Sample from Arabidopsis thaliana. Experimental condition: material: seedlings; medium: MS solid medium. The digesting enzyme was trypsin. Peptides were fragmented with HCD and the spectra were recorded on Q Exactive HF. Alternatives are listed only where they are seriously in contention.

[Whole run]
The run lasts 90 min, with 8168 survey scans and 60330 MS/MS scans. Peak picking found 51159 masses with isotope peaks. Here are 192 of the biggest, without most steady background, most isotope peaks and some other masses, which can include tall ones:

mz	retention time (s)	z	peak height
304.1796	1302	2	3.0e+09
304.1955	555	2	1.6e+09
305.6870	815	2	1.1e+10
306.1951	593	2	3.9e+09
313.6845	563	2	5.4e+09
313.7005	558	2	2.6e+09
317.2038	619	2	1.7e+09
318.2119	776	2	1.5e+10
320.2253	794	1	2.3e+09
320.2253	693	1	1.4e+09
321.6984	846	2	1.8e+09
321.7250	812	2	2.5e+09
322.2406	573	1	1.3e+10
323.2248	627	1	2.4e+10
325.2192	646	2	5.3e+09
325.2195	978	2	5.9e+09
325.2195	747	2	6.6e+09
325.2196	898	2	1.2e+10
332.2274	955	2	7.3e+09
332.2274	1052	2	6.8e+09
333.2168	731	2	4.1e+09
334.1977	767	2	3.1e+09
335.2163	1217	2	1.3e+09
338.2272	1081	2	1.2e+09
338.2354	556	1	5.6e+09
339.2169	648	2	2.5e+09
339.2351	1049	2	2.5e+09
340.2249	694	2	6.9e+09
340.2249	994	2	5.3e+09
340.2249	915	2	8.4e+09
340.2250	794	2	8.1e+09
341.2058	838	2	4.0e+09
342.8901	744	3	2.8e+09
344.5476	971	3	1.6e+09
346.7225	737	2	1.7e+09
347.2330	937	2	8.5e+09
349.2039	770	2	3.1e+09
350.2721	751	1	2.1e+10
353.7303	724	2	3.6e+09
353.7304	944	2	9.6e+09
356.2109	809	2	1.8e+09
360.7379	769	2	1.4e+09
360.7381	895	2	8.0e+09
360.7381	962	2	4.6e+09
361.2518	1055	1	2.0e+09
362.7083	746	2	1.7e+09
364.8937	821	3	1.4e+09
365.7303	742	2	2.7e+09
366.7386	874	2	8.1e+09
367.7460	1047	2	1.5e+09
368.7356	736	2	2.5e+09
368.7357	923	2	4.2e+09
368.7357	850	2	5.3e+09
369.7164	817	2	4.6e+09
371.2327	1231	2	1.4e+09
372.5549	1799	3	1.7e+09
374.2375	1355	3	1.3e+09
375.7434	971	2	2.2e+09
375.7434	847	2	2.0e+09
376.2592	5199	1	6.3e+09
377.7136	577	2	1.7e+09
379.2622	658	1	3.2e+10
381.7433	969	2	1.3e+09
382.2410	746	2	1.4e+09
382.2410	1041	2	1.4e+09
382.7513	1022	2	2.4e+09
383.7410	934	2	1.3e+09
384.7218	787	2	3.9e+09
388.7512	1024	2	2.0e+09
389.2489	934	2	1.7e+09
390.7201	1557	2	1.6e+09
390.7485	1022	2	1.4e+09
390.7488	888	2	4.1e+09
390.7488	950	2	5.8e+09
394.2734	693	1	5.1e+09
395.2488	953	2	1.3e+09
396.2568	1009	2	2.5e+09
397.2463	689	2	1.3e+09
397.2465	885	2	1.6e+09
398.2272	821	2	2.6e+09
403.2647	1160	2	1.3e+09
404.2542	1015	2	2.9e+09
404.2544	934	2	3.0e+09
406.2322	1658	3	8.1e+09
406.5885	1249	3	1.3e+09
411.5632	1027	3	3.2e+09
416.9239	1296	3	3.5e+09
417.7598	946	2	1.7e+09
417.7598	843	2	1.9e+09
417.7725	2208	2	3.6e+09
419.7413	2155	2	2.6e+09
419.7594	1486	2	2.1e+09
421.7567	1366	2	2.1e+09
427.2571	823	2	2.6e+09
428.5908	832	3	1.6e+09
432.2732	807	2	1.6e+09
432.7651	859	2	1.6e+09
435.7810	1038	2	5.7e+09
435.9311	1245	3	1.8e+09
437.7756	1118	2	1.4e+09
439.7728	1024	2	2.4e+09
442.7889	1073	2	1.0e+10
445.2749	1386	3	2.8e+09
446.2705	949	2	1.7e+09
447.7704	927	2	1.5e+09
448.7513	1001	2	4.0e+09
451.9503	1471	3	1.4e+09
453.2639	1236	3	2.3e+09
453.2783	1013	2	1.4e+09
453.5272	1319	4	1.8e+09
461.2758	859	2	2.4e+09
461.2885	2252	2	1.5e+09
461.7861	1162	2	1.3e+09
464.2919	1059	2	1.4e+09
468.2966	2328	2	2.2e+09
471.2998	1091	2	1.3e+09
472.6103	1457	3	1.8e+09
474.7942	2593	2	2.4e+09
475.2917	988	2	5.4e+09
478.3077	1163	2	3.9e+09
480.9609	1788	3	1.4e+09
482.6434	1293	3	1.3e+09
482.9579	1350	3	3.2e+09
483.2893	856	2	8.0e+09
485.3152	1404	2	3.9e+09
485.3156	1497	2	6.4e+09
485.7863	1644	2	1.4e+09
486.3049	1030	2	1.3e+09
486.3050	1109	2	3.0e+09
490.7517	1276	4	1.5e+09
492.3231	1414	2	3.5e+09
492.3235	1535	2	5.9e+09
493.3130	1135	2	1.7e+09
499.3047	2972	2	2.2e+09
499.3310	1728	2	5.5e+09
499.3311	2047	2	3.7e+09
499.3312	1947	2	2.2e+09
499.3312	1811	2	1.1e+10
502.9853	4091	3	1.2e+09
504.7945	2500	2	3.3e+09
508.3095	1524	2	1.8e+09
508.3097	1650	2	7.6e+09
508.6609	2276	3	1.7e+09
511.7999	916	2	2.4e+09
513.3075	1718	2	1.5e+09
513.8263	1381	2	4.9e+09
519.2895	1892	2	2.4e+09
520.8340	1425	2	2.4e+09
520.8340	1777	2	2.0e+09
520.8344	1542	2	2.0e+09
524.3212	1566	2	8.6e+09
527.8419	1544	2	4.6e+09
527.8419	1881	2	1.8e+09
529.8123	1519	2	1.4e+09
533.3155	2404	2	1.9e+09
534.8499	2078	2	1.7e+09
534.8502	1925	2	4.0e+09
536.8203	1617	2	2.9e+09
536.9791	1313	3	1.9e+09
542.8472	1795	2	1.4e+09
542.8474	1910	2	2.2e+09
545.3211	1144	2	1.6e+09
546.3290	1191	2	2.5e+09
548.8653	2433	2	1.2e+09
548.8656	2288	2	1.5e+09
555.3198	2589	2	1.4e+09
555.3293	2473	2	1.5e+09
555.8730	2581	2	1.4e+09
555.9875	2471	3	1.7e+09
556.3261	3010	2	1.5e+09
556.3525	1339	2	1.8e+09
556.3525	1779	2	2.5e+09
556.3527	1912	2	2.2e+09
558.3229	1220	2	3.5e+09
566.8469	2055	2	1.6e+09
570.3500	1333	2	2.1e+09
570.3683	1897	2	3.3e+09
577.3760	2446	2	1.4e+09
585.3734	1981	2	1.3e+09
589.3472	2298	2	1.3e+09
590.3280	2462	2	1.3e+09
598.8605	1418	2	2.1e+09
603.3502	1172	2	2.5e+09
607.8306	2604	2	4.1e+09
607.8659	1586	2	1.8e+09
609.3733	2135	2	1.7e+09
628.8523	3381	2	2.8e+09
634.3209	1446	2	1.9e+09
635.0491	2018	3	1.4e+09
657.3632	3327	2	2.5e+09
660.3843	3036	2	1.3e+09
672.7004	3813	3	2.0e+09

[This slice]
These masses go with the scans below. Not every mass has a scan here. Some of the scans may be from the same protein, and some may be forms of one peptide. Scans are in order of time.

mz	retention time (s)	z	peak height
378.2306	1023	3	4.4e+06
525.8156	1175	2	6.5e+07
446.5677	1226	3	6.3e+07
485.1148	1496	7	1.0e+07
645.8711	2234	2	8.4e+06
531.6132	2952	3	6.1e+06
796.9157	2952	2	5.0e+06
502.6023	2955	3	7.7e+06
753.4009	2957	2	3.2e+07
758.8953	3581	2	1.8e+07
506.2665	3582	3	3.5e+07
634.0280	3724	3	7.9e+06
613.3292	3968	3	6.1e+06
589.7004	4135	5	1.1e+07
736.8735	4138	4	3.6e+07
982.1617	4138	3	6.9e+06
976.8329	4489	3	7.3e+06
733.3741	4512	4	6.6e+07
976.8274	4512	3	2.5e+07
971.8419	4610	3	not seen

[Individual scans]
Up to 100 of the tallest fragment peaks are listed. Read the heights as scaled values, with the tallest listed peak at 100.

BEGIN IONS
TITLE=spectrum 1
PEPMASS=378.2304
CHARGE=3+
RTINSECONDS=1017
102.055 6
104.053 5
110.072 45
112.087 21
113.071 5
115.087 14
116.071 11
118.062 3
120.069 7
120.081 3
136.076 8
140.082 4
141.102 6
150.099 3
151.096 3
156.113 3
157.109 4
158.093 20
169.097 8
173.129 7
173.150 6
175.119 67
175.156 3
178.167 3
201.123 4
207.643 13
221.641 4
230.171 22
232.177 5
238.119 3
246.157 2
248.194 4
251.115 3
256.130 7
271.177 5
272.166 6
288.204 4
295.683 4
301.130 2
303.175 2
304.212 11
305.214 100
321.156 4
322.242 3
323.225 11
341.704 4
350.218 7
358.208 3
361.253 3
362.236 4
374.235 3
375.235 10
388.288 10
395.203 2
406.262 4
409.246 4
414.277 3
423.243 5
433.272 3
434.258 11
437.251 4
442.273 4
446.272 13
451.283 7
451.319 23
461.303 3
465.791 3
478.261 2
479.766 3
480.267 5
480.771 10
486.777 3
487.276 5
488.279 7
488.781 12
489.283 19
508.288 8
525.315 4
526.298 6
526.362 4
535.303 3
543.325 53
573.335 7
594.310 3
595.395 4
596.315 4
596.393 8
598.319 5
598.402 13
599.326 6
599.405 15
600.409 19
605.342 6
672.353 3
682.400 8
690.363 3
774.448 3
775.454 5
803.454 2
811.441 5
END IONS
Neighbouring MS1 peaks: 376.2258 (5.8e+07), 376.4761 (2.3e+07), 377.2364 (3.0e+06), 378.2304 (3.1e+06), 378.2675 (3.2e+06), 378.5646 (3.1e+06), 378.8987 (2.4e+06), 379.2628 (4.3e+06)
Peptide candidates: {"[TMTpro]-ERPASLR": "almost certain, 99%"}
Identified fragments:
175.119  y1
288.204  y2
375.235  y3
446.272  y4
543.325  y5
272.166  y5++
350.218  y6++
434.258  b1
295.683  b2++
423.243  b5++
157.109  y1-H2O
158.093  y1-NH3
271.177  y2-NH3
358.208  y3-NH3
525.315  y5-H2O
526.298  y5-NH3
682.400  y6-NH3
341.704  y6-NH3++
573.335  b2-NH3
406.262  a1
238.119  int(PAS-H2O)
256.130  int(PAS)
102.055  immonium E
112.087  immonium R-NH3
305.214  whole tag

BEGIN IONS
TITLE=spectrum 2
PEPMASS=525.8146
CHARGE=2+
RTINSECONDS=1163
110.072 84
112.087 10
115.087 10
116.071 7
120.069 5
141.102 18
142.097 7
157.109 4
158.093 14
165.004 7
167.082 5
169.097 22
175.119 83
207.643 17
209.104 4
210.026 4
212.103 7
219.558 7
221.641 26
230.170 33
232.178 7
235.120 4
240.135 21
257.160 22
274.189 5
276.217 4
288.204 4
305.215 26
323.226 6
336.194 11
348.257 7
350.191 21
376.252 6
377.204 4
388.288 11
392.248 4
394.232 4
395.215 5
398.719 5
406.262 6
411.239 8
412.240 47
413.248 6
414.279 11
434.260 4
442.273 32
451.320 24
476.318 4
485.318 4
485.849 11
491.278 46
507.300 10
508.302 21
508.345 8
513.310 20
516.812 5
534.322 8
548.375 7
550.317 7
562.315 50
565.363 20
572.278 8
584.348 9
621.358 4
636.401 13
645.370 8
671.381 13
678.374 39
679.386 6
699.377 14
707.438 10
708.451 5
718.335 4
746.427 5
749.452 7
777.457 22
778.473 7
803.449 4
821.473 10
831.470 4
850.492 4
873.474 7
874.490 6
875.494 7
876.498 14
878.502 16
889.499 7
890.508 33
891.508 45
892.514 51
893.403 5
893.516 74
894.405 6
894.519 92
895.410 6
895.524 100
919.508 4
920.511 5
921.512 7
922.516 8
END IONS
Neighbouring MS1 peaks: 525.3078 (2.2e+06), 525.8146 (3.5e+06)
Peptide candidates: {"[TMTpro]-TGSAGVVR": "highly likely, 90%"}
Identified fragments:
175.119  y1
274.189  y2
645.370  y7
406.262  b1
550.317  b3
621.358  b4
678.374  b5
777.457  b6
157.109  y1-H2O
158.093  y1-NH3
257.160  y2-NH3
413.248  y4-NH3
749.452  a6
516.812  prec-H2O++
112.087  immonium R-NH3
305.215  whole tag

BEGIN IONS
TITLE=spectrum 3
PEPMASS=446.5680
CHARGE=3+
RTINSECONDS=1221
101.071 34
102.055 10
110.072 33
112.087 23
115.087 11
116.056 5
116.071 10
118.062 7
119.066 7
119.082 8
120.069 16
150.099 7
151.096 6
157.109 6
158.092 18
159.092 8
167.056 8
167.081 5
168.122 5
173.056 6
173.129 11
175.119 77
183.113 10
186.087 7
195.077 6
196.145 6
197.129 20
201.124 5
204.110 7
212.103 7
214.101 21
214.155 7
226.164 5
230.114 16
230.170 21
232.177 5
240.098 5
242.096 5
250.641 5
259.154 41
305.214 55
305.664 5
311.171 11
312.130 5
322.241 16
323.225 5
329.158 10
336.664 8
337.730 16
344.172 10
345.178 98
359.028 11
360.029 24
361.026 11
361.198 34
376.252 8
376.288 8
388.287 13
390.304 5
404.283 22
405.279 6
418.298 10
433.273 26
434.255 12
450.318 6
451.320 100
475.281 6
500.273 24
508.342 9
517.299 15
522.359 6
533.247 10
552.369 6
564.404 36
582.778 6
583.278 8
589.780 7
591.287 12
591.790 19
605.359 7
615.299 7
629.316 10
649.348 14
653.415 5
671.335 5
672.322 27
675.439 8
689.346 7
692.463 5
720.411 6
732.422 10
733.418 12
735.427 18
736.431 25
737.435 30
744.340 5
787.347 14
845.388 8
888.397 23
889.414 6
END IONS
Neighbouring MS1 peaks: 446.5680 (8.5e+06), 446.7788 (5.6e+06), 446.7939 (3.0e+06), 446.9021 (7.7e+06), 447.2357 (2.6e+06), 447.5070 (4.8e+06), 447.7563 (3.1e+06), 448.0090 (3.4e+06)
Peptide candidates: {"[TMTpro]-QTDGDRWR": "almost certain, 99%"}
Identified fragments:
175.119  y1
361.198  y2
517.299  y3
259.154  y3++
689.346  y5
345.178  y5++
433.273  b1
649.348  b3
157.109  y1-H2O
158.092  y1-NH3
344.172  y2-NH3
500.273  y3-NH3
250.641  y3-NH3++
615.299  y4-NH3
671.335  y5-H2O
672.322  y5-NH3
336.664  y5-NH3++
787.347  y6-NH3
888.397  y7-NH3
405.279  a1
329.158  int(GDR)
101.071  immonium Q
112.087  immonium R-NH3
159.092  immonium W
305.214  whole tag

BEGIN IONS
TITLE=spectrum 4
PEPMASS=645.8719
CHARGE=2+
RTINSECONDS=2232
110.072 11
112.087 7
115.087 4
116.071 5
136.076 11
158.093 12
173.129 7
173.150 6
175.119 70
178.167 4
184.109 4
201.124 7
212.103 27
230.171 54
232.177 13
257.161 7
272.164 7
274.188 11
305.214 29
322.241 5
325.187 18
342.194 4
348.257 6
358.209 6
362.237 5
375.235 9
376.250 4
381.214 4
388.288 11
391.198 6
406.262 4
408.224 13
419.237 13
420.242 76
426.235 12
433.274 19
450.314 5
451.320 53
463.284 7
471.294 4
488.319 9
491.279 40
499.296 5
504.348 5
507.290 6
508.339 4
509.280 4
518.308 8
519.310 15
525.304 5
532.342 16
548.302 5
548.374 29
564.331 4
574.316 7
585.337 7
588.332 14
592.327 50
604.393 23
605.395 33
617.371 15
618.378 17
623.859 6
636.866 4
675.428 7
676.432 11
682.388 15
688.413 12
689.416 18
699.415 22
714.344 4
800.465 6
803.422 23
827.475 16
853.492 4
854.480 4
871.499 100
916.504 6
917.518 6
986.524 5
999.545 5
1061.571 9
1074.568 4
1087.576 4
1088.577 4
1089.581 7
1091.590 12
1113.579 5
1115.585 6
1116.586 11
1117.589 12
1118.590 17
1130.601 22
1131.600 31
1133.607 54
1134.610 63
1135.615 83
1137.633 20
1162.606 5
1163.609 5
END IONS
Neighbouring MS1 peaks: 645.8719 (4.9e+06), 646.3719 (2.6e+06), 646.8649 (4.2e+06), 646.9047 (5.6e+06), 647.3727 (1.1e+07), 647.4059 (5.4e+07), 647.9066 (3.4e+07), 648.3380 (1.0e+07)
Peptide candidates: {"[TMTpro]-DATPNLTVR": "almost certain, 99%"}
Identified fragments:
175.119  y1
274.188  y2
375.235  y3
488.319  y4
699.415  y6
800.465  y7
871.499  y8
420.242  b1
491.279  b2
592.327  b3
803.422  b5
916.504  b6
158.093  y1-NH3
257.161  y2-NH3
358.209  y3-NH3
471.294  y4-NH3
585.337  y5-NH3
682.388  y6-NH3
853.492  y8-H2O
854.480  y8-NH3
574.316  b3-H2O
999.545  b7-H2O
463.284  a2
564.331  a3
636.866  prec-H2O++
325.187  int(PNL)
426.235  int(TPNL)
525.304  int(PNLTV)
112.087  immonium R-NH3
305.214  whole tag

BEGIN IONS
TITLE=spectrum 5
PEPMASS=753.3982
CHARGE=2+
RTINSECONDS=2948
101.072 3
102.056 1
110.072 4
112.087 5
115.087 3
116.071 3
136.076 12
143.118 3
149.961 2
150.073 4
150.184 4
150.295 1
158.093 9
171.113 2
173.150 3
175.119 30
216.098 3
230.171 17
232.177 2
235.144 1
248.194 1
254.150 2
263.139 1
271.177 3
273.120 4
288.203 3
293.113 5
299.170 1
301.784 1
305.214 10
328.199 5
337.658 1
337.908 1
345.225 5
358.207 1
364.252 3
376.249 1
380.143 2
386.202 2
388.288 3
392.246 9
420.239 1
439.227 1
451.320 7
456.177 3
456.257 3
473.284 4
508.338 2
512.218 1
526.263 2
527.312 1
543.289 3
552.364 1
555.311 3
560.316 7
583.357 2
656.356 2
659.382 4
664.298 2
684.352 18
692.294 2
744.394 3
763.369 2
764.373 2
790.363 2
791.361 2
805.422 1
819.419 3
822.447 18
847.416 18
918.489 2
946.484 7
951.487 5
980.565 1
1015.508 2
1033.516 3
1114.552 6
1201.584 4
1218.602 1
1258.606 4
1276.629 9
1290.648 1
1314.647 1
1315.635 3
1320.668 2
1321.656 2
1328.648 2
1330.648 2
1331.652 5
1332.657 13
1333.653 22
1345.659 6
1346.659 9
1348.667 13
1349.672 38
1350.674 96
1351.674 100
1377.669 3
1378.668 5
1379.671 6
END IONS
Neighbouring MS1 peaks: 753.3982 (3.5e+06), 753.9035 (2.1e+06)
Peptide candidates: {"[TMTpro]-SYEYVSQGLR": "almost certain, 99%"}
Identified fragments:
175.119  y1
288.203  y2
345.225  y3
473.284  y4
560.316  y5
659.382  y6
822.447  y7
951.487  y8
1114.552  y9
392.246  b1
555.311  b2
684.352  b3
847.416  b4
946.484  b5
1033.516  b6
1218.602  b8
158.093  y1-NH3
271.177  y2-NH3
328.199  y3-NH3
456.257  y4-NH3
543.289  y5-NH3
805.422  y7-NH3
1015.508  b6-H2O
1314.647  b9-NH3
364.252  a1
527.312  a2
656.356  a3
819.419  a4
918.489  a5
744.394  prec-H2O++
273.120  int(SQG)
299.170  int(QGL)
386.202  int(SQGL)
456.177  int(YEY)
101.072  immonium Q
102.056  immonium E
112.087  immonium R-NH3
136.076  immonium Y
305.214  whole tag

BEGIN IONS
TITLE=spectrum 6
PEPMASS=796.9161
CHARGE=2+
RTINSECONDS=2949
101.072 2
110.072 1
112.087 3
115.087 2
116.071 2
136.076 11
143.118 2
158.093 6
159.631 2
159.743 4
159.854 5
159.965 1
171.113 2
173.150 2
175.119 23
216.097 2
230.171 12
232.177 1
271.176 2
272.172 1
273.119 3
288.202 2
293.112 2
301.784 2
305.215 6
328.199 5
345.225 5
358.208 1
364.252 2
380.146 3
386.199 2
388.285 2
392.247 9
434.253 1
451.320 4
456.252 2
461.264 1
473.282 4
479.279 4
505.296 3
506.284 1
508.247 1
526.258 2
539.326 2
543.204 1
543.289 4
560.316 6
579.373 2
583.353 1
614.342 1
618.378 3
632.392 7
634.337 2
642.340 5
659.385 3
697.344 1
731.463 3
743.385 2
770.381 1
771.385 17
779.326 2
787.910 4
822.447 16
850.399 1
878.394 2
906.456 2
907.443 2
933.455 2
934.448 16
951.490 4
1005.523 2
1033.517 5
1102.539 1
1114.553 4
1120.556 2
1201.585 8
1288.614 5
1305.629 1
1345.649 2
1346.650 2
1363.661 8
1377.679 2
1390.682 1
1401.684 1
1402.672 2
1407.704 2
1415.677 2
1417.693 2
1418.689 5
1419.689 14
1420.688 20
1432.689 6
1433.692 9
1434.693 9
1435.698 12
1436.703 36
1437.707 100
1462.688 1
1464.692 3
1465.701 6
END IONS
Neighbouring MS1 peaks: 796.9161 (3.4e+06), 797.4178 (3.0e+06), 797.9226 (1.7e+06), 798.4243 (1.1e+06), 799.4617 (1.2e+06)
Compared with scan 5, this peptide measures about 87.04 Da heavier. Shared peaks include scan 5's y2, y3, y4, y5, y6, y7, y8 and y9. Shifted by that mass: that scan's b2 to 642.340 (b3 here), b3 to 771.385 (b4 here), b4 to 934.448 (b5 here), b5 to 1033.517 (b6 here), b6 to 1120.556 (b7 here).
Peptide candidates: {"[TMTpro]-SSYEYVSQGLR": "almost certain, 99%"}
Identified fragments:
175.119  y1
288.202  y2
345.225  y3
473.282  y4
560.316  y5
659.385  y6
822.447  y7
951.490  y8
1114.553  y9
1201.585  y10
392.247  b1
479.279  b2
642.340  b3
771.385  b4
934.448  b5
1033.517  b6
1120.556  b7
1305.629  b9
158.093  y1-NH3
271.176  y2-NH3
328.199  y3-NH3
456.252  y4-NH3
543.289  y5-NH3
461.264  b2-H2O
1102.539  b7-H2O
1288.614  b9-NH3
1401.684  b10-NH3
364.252  a1
614.342  a3
743.385  a4
906.456  a5
1005.523  a6
787.910  prec-H2O++
273.119  int(SQG)
380.146  int(SYE)
101.072  immonium Q
112.087  immonium R-NH3
136.076  immonium Y
305.215  whole tag

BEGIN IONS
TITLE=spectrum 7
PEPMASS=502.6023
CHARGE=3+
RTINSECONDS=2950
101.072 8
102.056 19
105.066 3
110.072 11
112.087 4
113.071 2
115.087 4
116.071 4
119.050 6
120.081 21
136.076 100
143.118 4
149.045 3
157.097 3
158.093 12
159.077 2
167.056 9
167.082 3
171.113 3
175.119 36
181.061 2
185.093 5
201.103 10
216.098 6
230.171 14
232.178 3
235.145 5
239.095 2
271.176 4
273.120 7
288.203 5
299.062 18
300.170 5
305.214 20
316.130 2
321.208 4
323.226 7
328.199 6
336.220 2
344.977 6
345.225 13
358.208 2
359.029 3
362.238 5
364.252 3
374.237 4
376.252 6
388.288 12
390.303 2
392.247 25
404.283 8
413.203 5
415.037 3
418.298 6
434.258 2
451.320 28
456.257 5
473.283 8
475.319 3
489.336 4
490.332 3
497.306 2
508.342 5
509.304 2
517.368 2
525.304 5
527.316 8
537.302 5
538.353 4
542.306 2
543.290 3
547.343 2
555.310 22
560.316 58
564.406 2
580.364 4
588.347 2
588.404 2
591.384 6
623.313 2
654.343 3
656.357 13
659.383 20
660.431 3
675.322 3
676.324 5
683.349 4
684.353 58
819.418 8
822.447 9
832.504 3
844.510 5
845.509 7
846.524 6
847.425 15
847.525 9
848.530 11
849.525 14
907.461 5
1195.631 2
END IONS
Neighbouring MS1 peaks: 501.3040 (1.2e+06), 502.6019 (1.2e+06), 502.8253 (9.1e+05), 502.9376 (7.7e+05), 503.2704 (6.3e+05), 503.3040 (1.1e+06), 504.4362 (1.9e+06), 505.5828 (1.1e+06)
Same neutral mass as scan 5, at another charge and at about the same time. Shared peaks include scan 5's b3, y1, y2, y3, y4, y5, y6 and y7.
Peptide candidates: {"[TMTpro]-SYEYVSQGLR": "almost certain, 99%"}
Identified fragments:
175.119  y1
288.203  y2
345.225  y3
473.283  y4
560.316  y5
659.383  y6
822.447  y7
392.247  b1
555.310  b2
684.353  b3
158.093  y1-NH3
271.176  y2-NH3
328.199  y3-NH3
456.257  y4-NH3
542.306  y5-H2O
543.290  y5-NH3
537.302  b2-H2O
364.252  a1
527.316  a2
656.357  a3
143.118  int(GL-CO)
171.113  int(GL)
216.098  int(SQ)
273.120  int(SQG)
101.072  immonium Q
102.056  immonium E
112.087  immonium R-NH3
136.076  immonium Y
305.214  whole tag

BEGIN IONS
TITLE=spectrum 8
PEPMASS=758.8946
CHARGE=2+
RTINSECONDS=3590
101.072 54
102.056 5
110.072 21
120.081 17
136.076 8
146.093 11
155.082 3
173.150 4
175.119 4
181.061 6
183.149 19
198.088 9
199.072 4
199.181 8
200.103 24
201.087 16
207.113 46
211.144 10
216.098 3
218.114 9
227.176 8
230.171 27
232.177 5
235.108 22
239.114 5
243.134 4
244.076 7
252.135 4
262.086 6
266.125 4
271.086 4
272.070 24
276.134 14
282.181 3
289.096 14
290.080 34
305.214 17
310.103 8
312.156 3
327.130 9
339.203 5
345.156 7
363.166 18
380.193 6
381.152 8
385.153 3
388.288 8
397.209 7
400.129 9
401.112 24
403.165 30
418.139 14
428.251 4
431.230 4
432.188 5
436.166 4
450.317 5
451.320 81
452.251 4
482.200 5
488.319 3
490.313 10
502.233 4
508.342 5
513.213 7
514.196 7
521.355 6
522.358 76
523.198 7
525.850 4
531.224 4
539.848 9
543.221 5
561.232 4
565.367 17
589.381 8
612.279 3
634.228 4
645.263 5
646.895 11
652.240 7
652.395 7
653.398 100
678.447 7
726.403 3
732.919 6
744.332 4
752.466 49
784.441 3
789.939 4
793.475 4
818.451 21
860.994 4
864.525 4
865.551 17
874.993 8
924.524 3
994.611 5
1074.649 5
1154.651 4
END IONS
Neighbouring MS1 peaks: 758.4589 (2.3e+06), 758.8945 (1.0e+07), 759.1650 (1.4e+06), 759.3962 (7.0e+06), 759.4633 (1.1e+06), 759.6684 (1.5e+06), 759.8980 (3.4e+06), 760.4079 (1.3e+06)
Peptide candidates: {"SFQC[Carbamidomethyl]ELVMAK[TMTpro]": "almost certain, 99%"}
Identified fragments:
451.320  y1
522.358  y2
653.398  y3
752.466  y4
865.551  y5
235.108  b2
363.166  b3
523.198  b4
652.240  b5
345.156  b3-H2O
634.228  b5-H2O
207.113  a2
385.153  int(C[Carbamidomethyl]EL-H2O)
400.129  int(QC[Carbamidomethyl]E-H2O)
403.165  int(C[Carbamidomethyl]EL)
418.139  int(QC[Carbamidomethyl]E)
436.166  int(FQC[Carbamidomethyl])
502.233  int(C[Carbamidomethyl]ELV)
531.224  int(QC[Carbamidomethyl]EL)
101.072  immonium Q
102.056  immonium E
120.081  immonium F
305.214  whole tag

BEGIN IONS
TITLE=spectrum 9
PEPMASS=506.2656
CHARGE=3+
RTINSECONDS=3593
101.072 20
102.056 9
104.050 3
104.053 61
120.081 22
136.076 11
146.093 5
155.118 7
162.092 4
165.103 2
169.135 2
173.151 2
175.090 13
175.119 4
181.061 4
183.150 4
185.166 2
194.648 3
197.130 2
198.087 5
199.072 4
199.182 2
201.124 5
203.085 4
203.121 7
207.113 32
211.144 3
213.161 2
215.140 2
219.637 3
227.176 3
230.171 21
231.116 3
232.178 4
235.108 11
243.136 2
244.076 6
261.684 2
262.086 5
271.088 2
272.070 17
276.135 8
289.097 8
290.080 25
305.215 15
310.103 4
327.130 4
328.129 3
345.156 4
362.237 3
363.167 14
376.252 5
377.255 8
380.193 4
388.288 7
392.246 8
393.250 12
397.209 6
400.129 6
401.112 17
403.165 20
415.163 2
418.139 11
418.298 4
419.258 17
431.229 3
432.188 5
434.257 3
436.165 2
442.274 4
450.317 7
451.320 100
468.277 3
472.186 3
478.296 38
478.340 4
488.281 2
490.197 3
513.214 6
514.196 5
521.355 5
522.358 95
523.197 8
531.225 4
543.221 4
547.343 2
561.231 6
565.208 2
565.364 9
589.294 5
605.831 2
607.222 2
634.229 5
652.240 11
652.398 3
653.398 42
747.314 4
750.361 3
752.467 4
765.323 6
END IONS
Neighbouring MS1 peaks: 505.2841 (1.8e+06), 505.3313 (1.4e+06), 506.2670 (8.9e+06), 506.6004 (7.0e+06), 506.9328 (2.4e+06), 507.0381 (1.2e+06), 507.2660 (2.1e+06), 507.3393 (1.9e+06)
Same neutral mass as scan 8, at another charge and at about the same time. Recurring here: scan 8's b2, b3, b4, b5, y1, y2, y3 and y4.
Peptide candidates: {"SFQC[Carbamidomethyl]ELVMAK[TMTpro]": "almost certain, 99%"}
Identified fragments:
451.320  y1
522.358  y2
261.684  y2++
653.398  y3
752.467  y4
235.108  b2
363.167  b3
523.197  b4
652.240  b5
765.323  b6
345.156  b3-H2O
634.229  b5-H2O
747.314  b6-H2O
207.113  a2
175.090  int(MA-CO)
185.166  int(LV-CO)
203.085  int(MA)
203.121  int(VM-CO)
213.161  int(LV)
215.140  int(EL-CO)
231.116  int(VM)
243.136  int(EL)
262.086  int(C[Carbamidomethyl]E-CO)
272.070  int(C[Carbamidomethyl]E-H2O)
276.135  int(FQ)
289.097  int(QC[Carbamidomethyl])
290.080  int(C[Carbamidomethyl]E)
400.129  int(QC[Carbamidomethyl]E-H2O)
403.165  int(C[Carbamidomethyl]EL)
418.139  int(QC[Carbamidomethyl]E)
436.165  int(FQC[Carbamidomethyl])
531.225  int(QC[Carbamidomethyl]EL)
565.208  int(FQC[Carbamidomethyl]E)
101.072  immonium Q
102.056  immonium E
104.053  immonium M
120.081  immonium F
305.215  whole tag

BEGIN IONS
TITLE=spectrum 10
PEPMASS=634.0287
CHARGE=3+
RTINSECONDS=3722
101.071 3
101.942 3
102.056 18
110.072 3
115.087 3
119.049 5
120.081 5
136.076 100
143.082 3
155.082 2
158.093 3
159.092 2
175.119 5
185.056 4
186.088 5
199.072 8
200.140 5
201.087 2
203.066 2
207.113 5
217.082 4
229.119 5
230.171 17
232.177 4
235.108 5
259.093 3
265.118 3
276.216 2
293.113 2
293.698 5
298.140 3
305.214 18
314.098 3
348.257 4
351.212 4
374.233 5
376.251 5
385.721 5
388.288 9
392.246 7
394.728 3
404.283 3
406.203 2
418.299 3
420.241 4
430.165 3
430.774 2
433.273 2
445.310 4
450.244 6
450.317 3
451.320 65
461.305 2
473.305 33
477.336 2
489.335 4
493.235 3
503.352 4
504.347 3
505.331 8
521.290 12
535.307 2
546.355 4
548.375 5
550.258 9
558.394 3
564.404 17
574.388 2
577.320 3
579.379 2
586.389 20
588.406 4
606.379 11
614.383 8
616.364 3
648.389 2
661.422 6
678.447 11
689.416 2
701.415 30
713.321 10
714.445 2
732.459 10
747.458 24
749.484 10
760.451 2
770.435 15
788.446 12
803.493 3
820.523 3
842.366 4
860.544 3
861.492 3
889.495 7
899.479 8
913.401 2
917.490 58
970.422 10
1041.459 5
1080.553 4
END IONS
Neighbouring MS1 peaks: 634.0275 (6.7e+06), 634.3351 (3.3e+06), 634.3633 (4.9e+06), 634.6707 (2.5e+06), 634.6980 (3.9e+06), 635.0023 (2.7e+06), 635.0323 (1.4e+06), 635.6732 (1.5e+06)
Peptide candidates: {"[TMTpro]-PALDSEYAANLK[TMTpro]": "almost certain, 99%"}
Identified fragments:
451.320  y1
564.404  y2
678.447  y3
749.484  y4
820.523  y5
473.305  b2
586.389  b3
701.415  b4
788.446  b5
917.490  b6
1080.553  b7
661.422  y3-NH3
732.459  y4-NH3
803.493  y5-NH3
770.435  b5-H2O
899.479  b6-H2O
445.310  a2
558.394  a3
760.451  a5
889.495  a6
115.087  int(AA-CO)
143.082  int(AA)
158.093  int(AN-CO)
185.056  int(DS-H2O)
186.088  int(AN)
199.072  int(SE-H2O)
203.066  int(DS)
207.113  int(YA-CO)
217.082  int(SE)
229.119  int(LD)
235.108  int(YA)
265.118  int(EY-CO)
293.113  int(EY)
102.056  immonium E
136.076  immonium Y
305.214  whole tag

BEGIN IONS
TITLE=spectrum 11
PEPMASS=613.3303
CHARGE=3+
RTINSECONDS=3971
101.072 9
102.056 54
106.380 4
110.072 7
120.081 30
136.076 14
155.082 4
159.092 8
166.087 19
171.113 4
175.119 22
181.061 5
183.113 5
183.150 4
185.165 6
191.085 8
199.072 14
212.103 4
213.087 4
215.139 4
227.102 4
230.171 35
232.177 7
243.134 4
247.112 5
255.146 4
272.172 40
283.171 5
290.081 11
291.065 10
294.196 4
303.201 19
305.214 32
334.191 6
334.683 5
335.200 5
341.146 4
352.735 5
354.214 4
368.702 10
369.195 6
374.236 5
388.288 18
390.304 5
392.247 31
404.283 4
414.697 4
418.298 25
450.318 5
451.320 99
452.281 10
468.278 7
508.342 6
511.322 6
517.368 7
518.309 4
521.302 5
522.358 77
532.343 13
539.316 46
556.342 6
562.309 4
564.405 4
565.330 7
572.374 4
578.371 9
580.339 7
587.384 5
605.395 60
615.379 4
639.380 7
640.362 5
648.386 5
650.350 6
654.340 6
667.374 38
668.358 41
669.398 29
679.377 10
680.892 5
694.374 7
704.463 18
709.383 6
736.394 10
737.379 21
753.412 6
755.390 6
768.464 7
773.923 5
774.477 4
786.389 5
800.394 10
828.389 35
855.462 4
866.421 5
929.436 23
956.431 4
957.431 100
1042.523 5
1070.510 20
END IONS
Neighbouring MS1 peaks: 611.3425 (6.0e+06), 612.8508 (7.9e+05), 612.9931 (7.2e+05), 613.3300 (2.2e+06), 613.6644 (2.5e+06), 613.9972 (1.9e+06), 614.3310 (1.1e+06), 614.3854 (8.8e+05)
Peptide candidates: {"[TMTpro]-SFQ[Deamidated]C[Carbamidomethyl]ELVM[Oxidation]AK[TMTpro]": "almost certain, 99%"}
Identified fragments:
451.320  y1
522.358  y2
669.398  y3
335.200  y3++
768.464  y4
392.247  b1
539.316  b2
668.358  b3
828.389  b4
957.431  b5
1070.510  b6
605.395  y3-CH4SO
303.201  y3-CH4SO++
704.463  y4-CH4SO
521.302  b2-H2O
650.350  b3-H2O
511.322  a2
640.362  a3
800.394  a4
929.436  a5
1042.523  a6
102.056  immonium E
120.081  immonium F
305.214  whole tag

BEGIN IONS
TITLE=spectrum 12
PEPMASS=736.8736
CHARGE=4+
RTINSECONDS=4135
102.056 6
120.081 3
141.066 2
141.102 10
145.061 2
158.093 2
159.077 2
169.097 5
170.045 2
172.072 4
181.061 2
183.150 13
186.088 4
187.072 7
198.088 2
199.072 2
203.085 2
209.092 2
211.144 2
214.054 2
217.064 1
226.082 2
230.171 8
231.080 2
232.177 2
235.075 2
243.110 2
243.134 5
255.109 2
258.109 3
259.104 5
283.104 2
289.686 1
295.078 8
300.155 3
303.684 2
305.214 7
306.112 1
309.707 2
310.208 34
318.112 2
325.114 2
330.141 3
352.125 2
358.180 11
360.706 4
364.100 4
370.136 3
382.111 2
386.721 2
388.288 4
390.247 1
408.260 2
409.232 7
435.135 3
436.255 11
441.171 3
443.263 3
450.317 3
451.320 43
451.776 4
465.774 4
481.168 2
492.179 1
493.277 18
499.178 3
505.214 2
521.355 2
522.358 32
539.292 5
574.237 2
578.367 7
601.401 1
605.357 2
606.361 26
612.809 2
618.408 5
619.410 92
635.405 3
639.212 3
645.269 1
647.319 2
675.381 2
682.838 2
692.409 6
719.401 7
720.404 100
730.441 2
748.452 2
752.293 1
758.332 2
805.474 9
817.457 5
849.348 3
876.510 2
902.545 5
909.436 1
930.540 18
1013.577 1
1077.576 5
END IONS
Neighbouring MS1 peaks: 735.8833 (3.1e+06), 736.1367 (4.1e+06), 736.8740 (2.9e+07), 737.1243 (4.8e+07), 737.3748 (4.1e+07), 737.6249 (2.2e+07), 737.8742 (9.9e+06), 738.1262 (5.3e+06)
Peptide candidates: {"[TMTpro]-MGINPIM[Oxidation]M[Oxidation]SAGELESGNAGEPAK[TMTpro]": "almost certain, 99%"}
Identified fragments:
451.320  y1
522.358  y2
619.410  y3
310.208  y3++
748.452  y4
805.474  y5
876.510  y6
436.255  b1
493.277  b2
606.361  b3
720.404  b4
817.457  b5
930.540  b6
1077.576  b7
601.401  y3-H2O
730.441  y4-H2O
1013.577  b7-CH4SO
408.260  a1
578.367  a3
692.409  a4
902.545  a6
141.066  int(SA-H2O)
141.102  int(PA-CO)
145.061  int(SG)
158.093  int(NA-CO)
159.077  int(SA)
169.097  int(PA)
172.072  int(GN)
183.150  int(PI-CO)
186.088  int(NA)
187.072  int(GE)
211.144  int(PI)
217.064  int(M[Oxidation]S-H2O)
235.075  int(M[Oxidation]S)
243.110  int(GNA)
243.134  int(EL)
258.109  int(AGE)
259.104  int(SGN)
295.078  int(M[Oxidation]M[Oxidation])
300.155  int(GEL)
306.112  int(M[Oxidation]SA)
330.141  int(SGNA)
358.180  int(PIM[Oxidation])
364.100  int(M[Oxidation]M[Oxidation]S-H2O)
382.111  int(M[Oxidation]M[Oxidation]S)
505.214  int(PIM[Oxidation]M[Oxidation])
102.056  immonium E
305.214  whole tag

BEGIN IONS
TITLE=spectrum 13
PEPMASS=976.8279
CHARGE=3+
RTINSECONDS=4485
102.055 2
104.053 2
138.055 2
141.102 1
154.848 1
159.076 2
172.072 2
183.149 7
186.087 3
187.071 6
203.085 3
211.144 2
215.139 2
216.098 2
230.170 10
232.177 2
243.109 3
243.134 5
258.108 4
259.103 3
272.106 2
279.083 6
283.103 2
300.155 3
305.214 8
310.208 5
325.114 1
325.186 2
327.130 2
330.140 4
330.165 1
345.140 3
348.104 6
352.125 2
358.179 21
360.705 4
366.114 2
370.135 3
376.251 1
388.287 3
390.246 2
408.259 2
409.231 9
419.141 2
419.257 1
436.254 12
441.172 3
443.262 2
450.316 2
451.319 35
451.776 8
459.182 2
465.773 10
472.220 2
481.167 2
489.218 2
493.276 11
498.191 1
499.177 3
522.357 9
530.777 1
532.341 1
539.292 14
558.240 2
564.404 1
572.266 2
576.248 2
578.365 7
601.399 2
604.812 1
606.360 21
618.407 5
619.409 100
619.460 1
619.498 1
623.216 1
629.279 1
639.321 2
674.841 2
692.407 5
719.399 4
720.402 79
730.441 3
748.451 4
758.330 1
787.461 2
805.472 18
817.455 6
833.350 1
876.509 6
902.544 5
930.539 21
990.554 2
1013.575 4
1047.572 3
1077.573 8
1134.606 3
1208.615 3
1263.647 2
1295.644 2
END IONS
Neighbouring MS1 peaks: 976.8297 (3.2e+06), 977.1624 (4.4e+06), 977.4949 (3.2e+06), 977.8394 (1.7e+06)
Relative to scan 12, this peptide measures about 16.00 Da lighter. Recurring here: that scan's b7, y1, y2, y3, y3++, y4, y5 and y6.
Peptide candidates: {"[TMTpro]-MGINPIM[Oxidation]MSAGELESGNAGEPAK[TMTpro]": "almost certain, 99%"}
Identified fragments:
451.319  y1
522.357  y2
619.409  y3
310.208  y3++
748.451  y4
805.472  y5
876.509  y6
990.554  y7
1047.572  y8
1134.606  y9
1263.647  y10
436.254  b1
493.276  b2
606.360  b3
720.402  b4
817.455  b5
930.539  b6
1077.573  b7
1208.615  b8
1295.644  b9
601.399  y3-H2O
730.441  y4-H2O
787.461  y5-H2O
1013.575  b7-CH4SO
408.259  a1
578.365  a3
692.407  a4
902.544  a6
159.076  int(SA)
172.072  int(GN)
183.149  int(PI-CO)
186.087  int(NA)
187.071  int(GE)
211.144  int(PI)
215.139  int(EL-CO)
216.098  int(SAG)
243.109  int(GNA)
243.134  int(EL)
258.108  int(AGE)
259.103  int(SGN)
279.083  int(M[Oxidation]M)
300.155  int(GEL)
325.186  int(INP)
330.140  int(SGNA)
330.165  int(LES)
345.140  int(SAGE)
348.104  int(M[Oxidation]MS-H2O)
358.179  int(PIM[Oxidation])
366.114  int(M[Oxidation]MS)
472.220  int(NPIM[Oxidation])
489.218  int(PIM[Oxidation]M)
576.248  int(PIM[Oxidation]MS)
102.055  immonium E
104.053  immonium M
305.214  whole tag

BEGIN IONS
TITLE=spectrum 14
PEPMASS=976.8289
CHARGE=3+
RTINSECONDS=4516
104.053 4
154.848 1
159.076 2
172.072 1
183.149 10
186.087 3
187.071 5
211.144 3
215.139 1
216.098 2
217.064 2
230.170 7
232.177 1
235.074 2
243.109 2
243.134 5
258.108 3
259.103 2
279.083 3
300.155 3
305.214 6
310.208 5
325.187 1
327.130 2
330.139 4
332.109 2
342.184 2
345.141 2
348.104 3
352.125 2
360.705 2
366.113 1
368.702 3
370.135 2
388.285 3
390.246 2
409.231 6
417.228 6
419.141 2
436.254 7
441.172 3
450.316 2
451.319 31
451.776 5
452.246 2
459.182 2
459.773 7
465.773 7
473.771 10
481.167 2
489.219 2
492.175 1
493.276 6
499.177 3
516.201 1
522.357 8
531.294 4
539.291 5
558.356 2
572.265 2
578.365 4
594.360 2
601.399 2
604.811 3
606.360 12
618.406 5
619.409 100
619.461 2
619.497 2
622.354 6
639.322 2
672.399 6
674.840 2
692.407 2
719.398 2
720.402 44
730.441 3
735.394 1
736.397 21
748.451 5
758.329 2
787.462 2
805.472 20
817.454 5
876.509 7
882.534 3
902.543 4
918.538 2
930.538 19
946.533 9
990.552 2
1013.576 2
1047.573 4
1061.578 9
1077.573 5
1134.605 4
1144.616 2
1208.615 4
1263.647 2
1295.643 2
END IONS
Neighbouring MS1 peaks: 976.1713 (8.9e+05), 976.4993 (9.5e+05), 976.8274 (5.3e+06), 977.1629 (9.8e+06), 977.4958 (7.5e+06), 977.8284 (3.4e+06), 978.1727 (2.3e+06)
Same precursor as scan 13. A modification may sit on another residue here, which would move the fragments between the two sites. Recurring here: scan 13's y3++, y4, y5, y6, y7, y8, y9 and y10.
Peptide candidates: {"[TMTpro]-MGINPIMM[Oxidation]SAGELESGNAGEPAK[TMTpro]": "about even, 55%", "[TMTpro]-MGINPIM[Oxidation]MSAGELESGNAGEPAK[TMTpro]": "about even, 40%"}
The fragments leave the site open.
Identified fragments for the first candidate:
451.319  y1
522.357  y2
619.409  y3
310.208  y3++
748.451  y4
805.472  y5
876.509  y6
990.552  y7
1047.573  y8
1134.605  y9
1263.647  y10
436.254  b1
493.276  b2
606.360  b3
720.402  b4
817.454  b5
930.538  b6
1061.578  b7
1208.615  b8
1295.643  b9
601.399  y3-H2O
730.441  y4-H2O
787.462  y5-H2O
1144.616  b8-CH4SO
578.365  a3
692.407  a4
902.543  a6
159.076  int(SA)
172.072  int(GN)
183.149  int(PI-CO)
186.087  int(NA)
187.071  int(GE)
211.144  int(PI)
215.139  int(EL-CO)
216.098  int(SAG)
217.064  int(M[Oxidation]S-H2O)
235.074  int(M[Oxidation]S)
243.109  int(GNA)
243.134  int(EL)
258.108  int(AGE)
259.103  int(SGN)
279.083  int(MM[Oxidation])
300.155  int(GEL)
325.187  int(INP)
330.139  int(SGNA)
342.184  int(PIM)
345.141  int(SAGE)
348.104  int(MM[Oxidation]S-H2O)
366.113  int(MM[Oxidation]S)
489.219  int(PIMM[Oxidation])
104.053  immonium M
305.214  whole tag

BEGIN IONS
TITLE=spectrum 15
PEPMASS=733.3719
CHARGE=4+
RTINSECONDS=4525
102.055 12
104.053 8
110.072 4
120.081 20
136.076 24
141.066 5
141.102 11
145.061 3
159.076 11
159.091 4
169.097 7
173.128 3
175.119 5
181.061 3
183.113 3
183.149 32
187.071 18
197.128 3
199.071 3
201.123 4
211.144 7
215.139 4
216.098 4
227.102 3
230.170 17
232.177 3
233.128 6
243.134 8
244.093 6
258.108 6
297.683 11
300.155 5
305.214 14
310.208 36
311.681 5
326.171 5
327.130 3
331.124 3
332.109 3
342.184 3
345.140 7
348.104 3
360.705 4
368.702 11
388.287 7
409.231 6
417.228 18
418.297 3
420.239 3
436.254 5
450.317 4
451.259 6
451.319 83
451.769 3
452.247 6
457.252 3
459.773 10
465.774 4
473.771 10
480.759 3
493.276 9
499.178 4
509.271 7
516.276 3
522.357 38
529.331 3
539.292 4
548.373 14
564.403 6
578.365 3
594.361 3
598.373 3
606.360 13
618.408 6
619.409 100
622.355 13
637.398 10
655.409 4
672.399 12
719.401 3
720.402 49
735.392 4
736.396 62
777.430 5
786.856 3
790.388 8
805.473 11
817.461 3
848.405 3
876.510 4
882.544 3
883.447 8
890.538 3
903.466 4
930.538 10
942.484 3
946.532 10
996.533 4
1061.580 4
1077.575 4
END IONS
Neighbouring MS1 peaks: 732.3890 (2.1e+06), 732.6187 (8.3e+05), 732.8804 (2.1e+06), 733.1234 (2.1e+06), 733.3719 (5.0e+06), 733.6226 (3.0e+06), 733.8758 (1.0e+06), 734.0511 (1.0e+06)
Peptide candidates: {"[TMTpro]-M[Oxidation]GINPIMMSAGELESGN[Deamidated]AGEPAK[TMTpro] with an M+1 precursor": "about even, 55%", "[TMTpro]-MGINPIM[Oxidation]MSAGELESGNAGEPAK[TMTpro] with an M+2 precursor": "less likely, 20%", "[TMTpro]-M[Oxidation]GINPIMMSAGELESGNAGEPAK[TMTpro] with an M+2 precursor": "less likely, 10%"}
Identified fragments for the first candidate:
451.319  y1
522.357  y2
619.409  y3
310.208  y3++
805.473  y5
876.510  y6
452.247  b1
509.271  b2
622.355  b3
736.396  b4
946.532  b6
1077.575  b7
672.399  b4-CH4SO
594.361  a3
216.098  int(SAG)
244.093  int(GN[Deamidated]A)
258.108  int(AGE)
300.155  int(GEL)
331.124  int(SGN[Deamidated]A)
342.184  int(PIM)
345.140  int(SAGE)
102.055  immonium E
104.053  immonium M
305.214  whole tag

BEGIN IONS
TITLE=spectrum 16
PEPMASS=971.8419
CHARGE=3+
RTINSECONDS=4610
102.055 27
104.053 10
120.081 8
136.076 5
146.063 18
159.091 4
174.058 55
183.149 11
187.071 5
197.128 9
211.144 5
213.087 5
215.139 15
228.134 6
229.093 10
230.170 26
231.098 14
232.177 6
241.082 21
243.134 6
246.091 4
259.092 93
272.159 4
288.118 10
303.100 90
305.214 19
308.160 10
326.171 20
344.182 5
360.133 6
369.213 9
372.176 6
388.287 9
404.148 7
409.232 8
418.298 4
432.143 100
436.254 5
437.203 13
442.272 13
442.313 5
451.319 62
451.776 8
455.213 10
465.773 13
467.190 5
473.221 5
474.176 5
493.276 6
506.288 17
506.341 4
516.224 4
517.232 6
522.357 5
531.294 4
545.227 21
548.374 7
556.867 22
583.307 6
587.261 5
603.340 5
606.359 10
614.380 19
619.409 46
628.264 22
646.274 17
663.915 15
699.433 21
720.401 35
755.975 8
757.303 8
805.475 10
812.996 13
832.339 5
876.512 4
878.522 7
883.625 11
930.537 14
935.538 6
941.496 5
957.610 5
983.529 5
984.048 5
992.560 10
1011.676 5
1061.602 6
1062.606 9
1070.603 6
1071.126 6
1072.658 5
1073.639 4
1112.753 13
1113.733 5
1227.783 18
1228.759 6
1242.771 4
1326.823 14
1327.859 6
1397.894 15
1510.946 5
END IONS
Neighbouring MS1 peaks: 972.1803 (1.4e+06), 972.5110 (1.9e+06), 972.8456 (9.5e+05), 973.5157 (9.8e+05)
Peptide candidates: {"[TMTpro]-MGINPIMMSAGELESGNAGEPAK[TMTpro] with an M+1 precursor": "highly likely, 85%"}
Identified fragments:
451.319  y1
522.357  y2
619.409  y3
805.475  y5
876.512  y6
436.254  b1
493.276  b2
606.359  b3
720.401  b4
930.537  b6
102.055  immonium E
104.053  immonium M
305.214  whole tag

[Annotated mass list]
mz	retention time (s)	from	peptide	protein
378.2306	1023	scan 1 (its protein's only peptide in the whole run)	[TMTpro]-ERPASLR	FUT11 (rests on one peptide)
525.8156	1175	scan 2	[TMTpro]-TGSAGVVR	PER3
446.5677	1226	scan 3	[TMTpro]-QTDGDRWR	RCA
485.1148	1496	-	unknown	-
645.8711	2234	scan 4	[TMTpro]-DATPNLTVR	PER3
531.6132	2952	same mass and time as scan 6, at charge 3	[TMTpro]-SSYEYVSQGLR	RCA
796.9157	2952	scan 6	[TMTpro]-SSYEYVSQGLR	RCA
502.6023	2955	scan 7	[TMTpro]-SYEYVSQGLR	RCA
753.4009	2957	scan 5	[TMTpro]-SYEYVSQGLR	RCA
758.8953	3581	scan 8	SFQC[Carbamidomethyl]ELVMAK[TMTpro]	RCA
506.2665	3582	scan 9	SFQC[Carbamidomethyl]ELVMAK[TMTpro]	RCA
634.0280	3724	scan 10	[TMTpro]-PALDSEYAANLK[TMTpro]	PER3
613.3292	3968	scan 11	[TMTpro]-SFQ[Deamidated]C[Carbamidomethyl]ELVM[Oxidation]AK[TMTpro]	RCA
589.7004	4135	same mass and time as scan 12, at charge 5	[TMTpro]-MGINPIM[Oxidation]M[Oxidation]SAGELESGNAGEPAK[TMTpro]	RCA
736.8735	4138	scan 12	[TMTpro]-MGINPIM[Oxidation]M[Oxidation]SAGELESGNAGEPAK[TMTpro]	RCA
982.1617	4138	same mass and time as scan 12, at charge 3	[TMTpro]-MGINPIM[Oxidation]M[Oxidation]SAGELESGNAGEPAK[TMTpro]	RCA
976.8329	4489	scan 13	[TMTpro]-MGINPIM[Oxidation]MSAGELESGNAGEPAK[TMTpro]	RCA
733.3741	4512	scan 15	[TMTpro]-M[Oxidation]GINPIMMSAGELESGN[Deamidated]AGEPAK[TMTpro] with an M+1 precursor (modification uncertain)	RCA
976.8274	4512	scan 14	[TMTpro]-MGINPIMM[Oxidation]SAGELESGNAGEPAK[TMTpro] (site uncertain)	RCA
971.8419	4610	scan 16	[TMTpro]-MGINPIMMSAGELESGNAGEPAK[TMTpro] with an M+1 precursor	RCA

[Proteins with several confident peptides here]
- Scans 2, 4 and 10: 3 peptides of Peroxidase 3 (PER3, O23044). These scans cover residues 89-97, 216-227 and 311-318 of its 326 residues.
- Scans 3, 5, 6, 7, 8, 9, 11, 12, 13, 14, 15 and 16: 5 peptides of Ribulose bisphosphate carboxylase/oxygenase activase, chloroplastic (RCA, P10896). These scans cover residues 65-72, 110-120 and 172-204 of its 474 residues.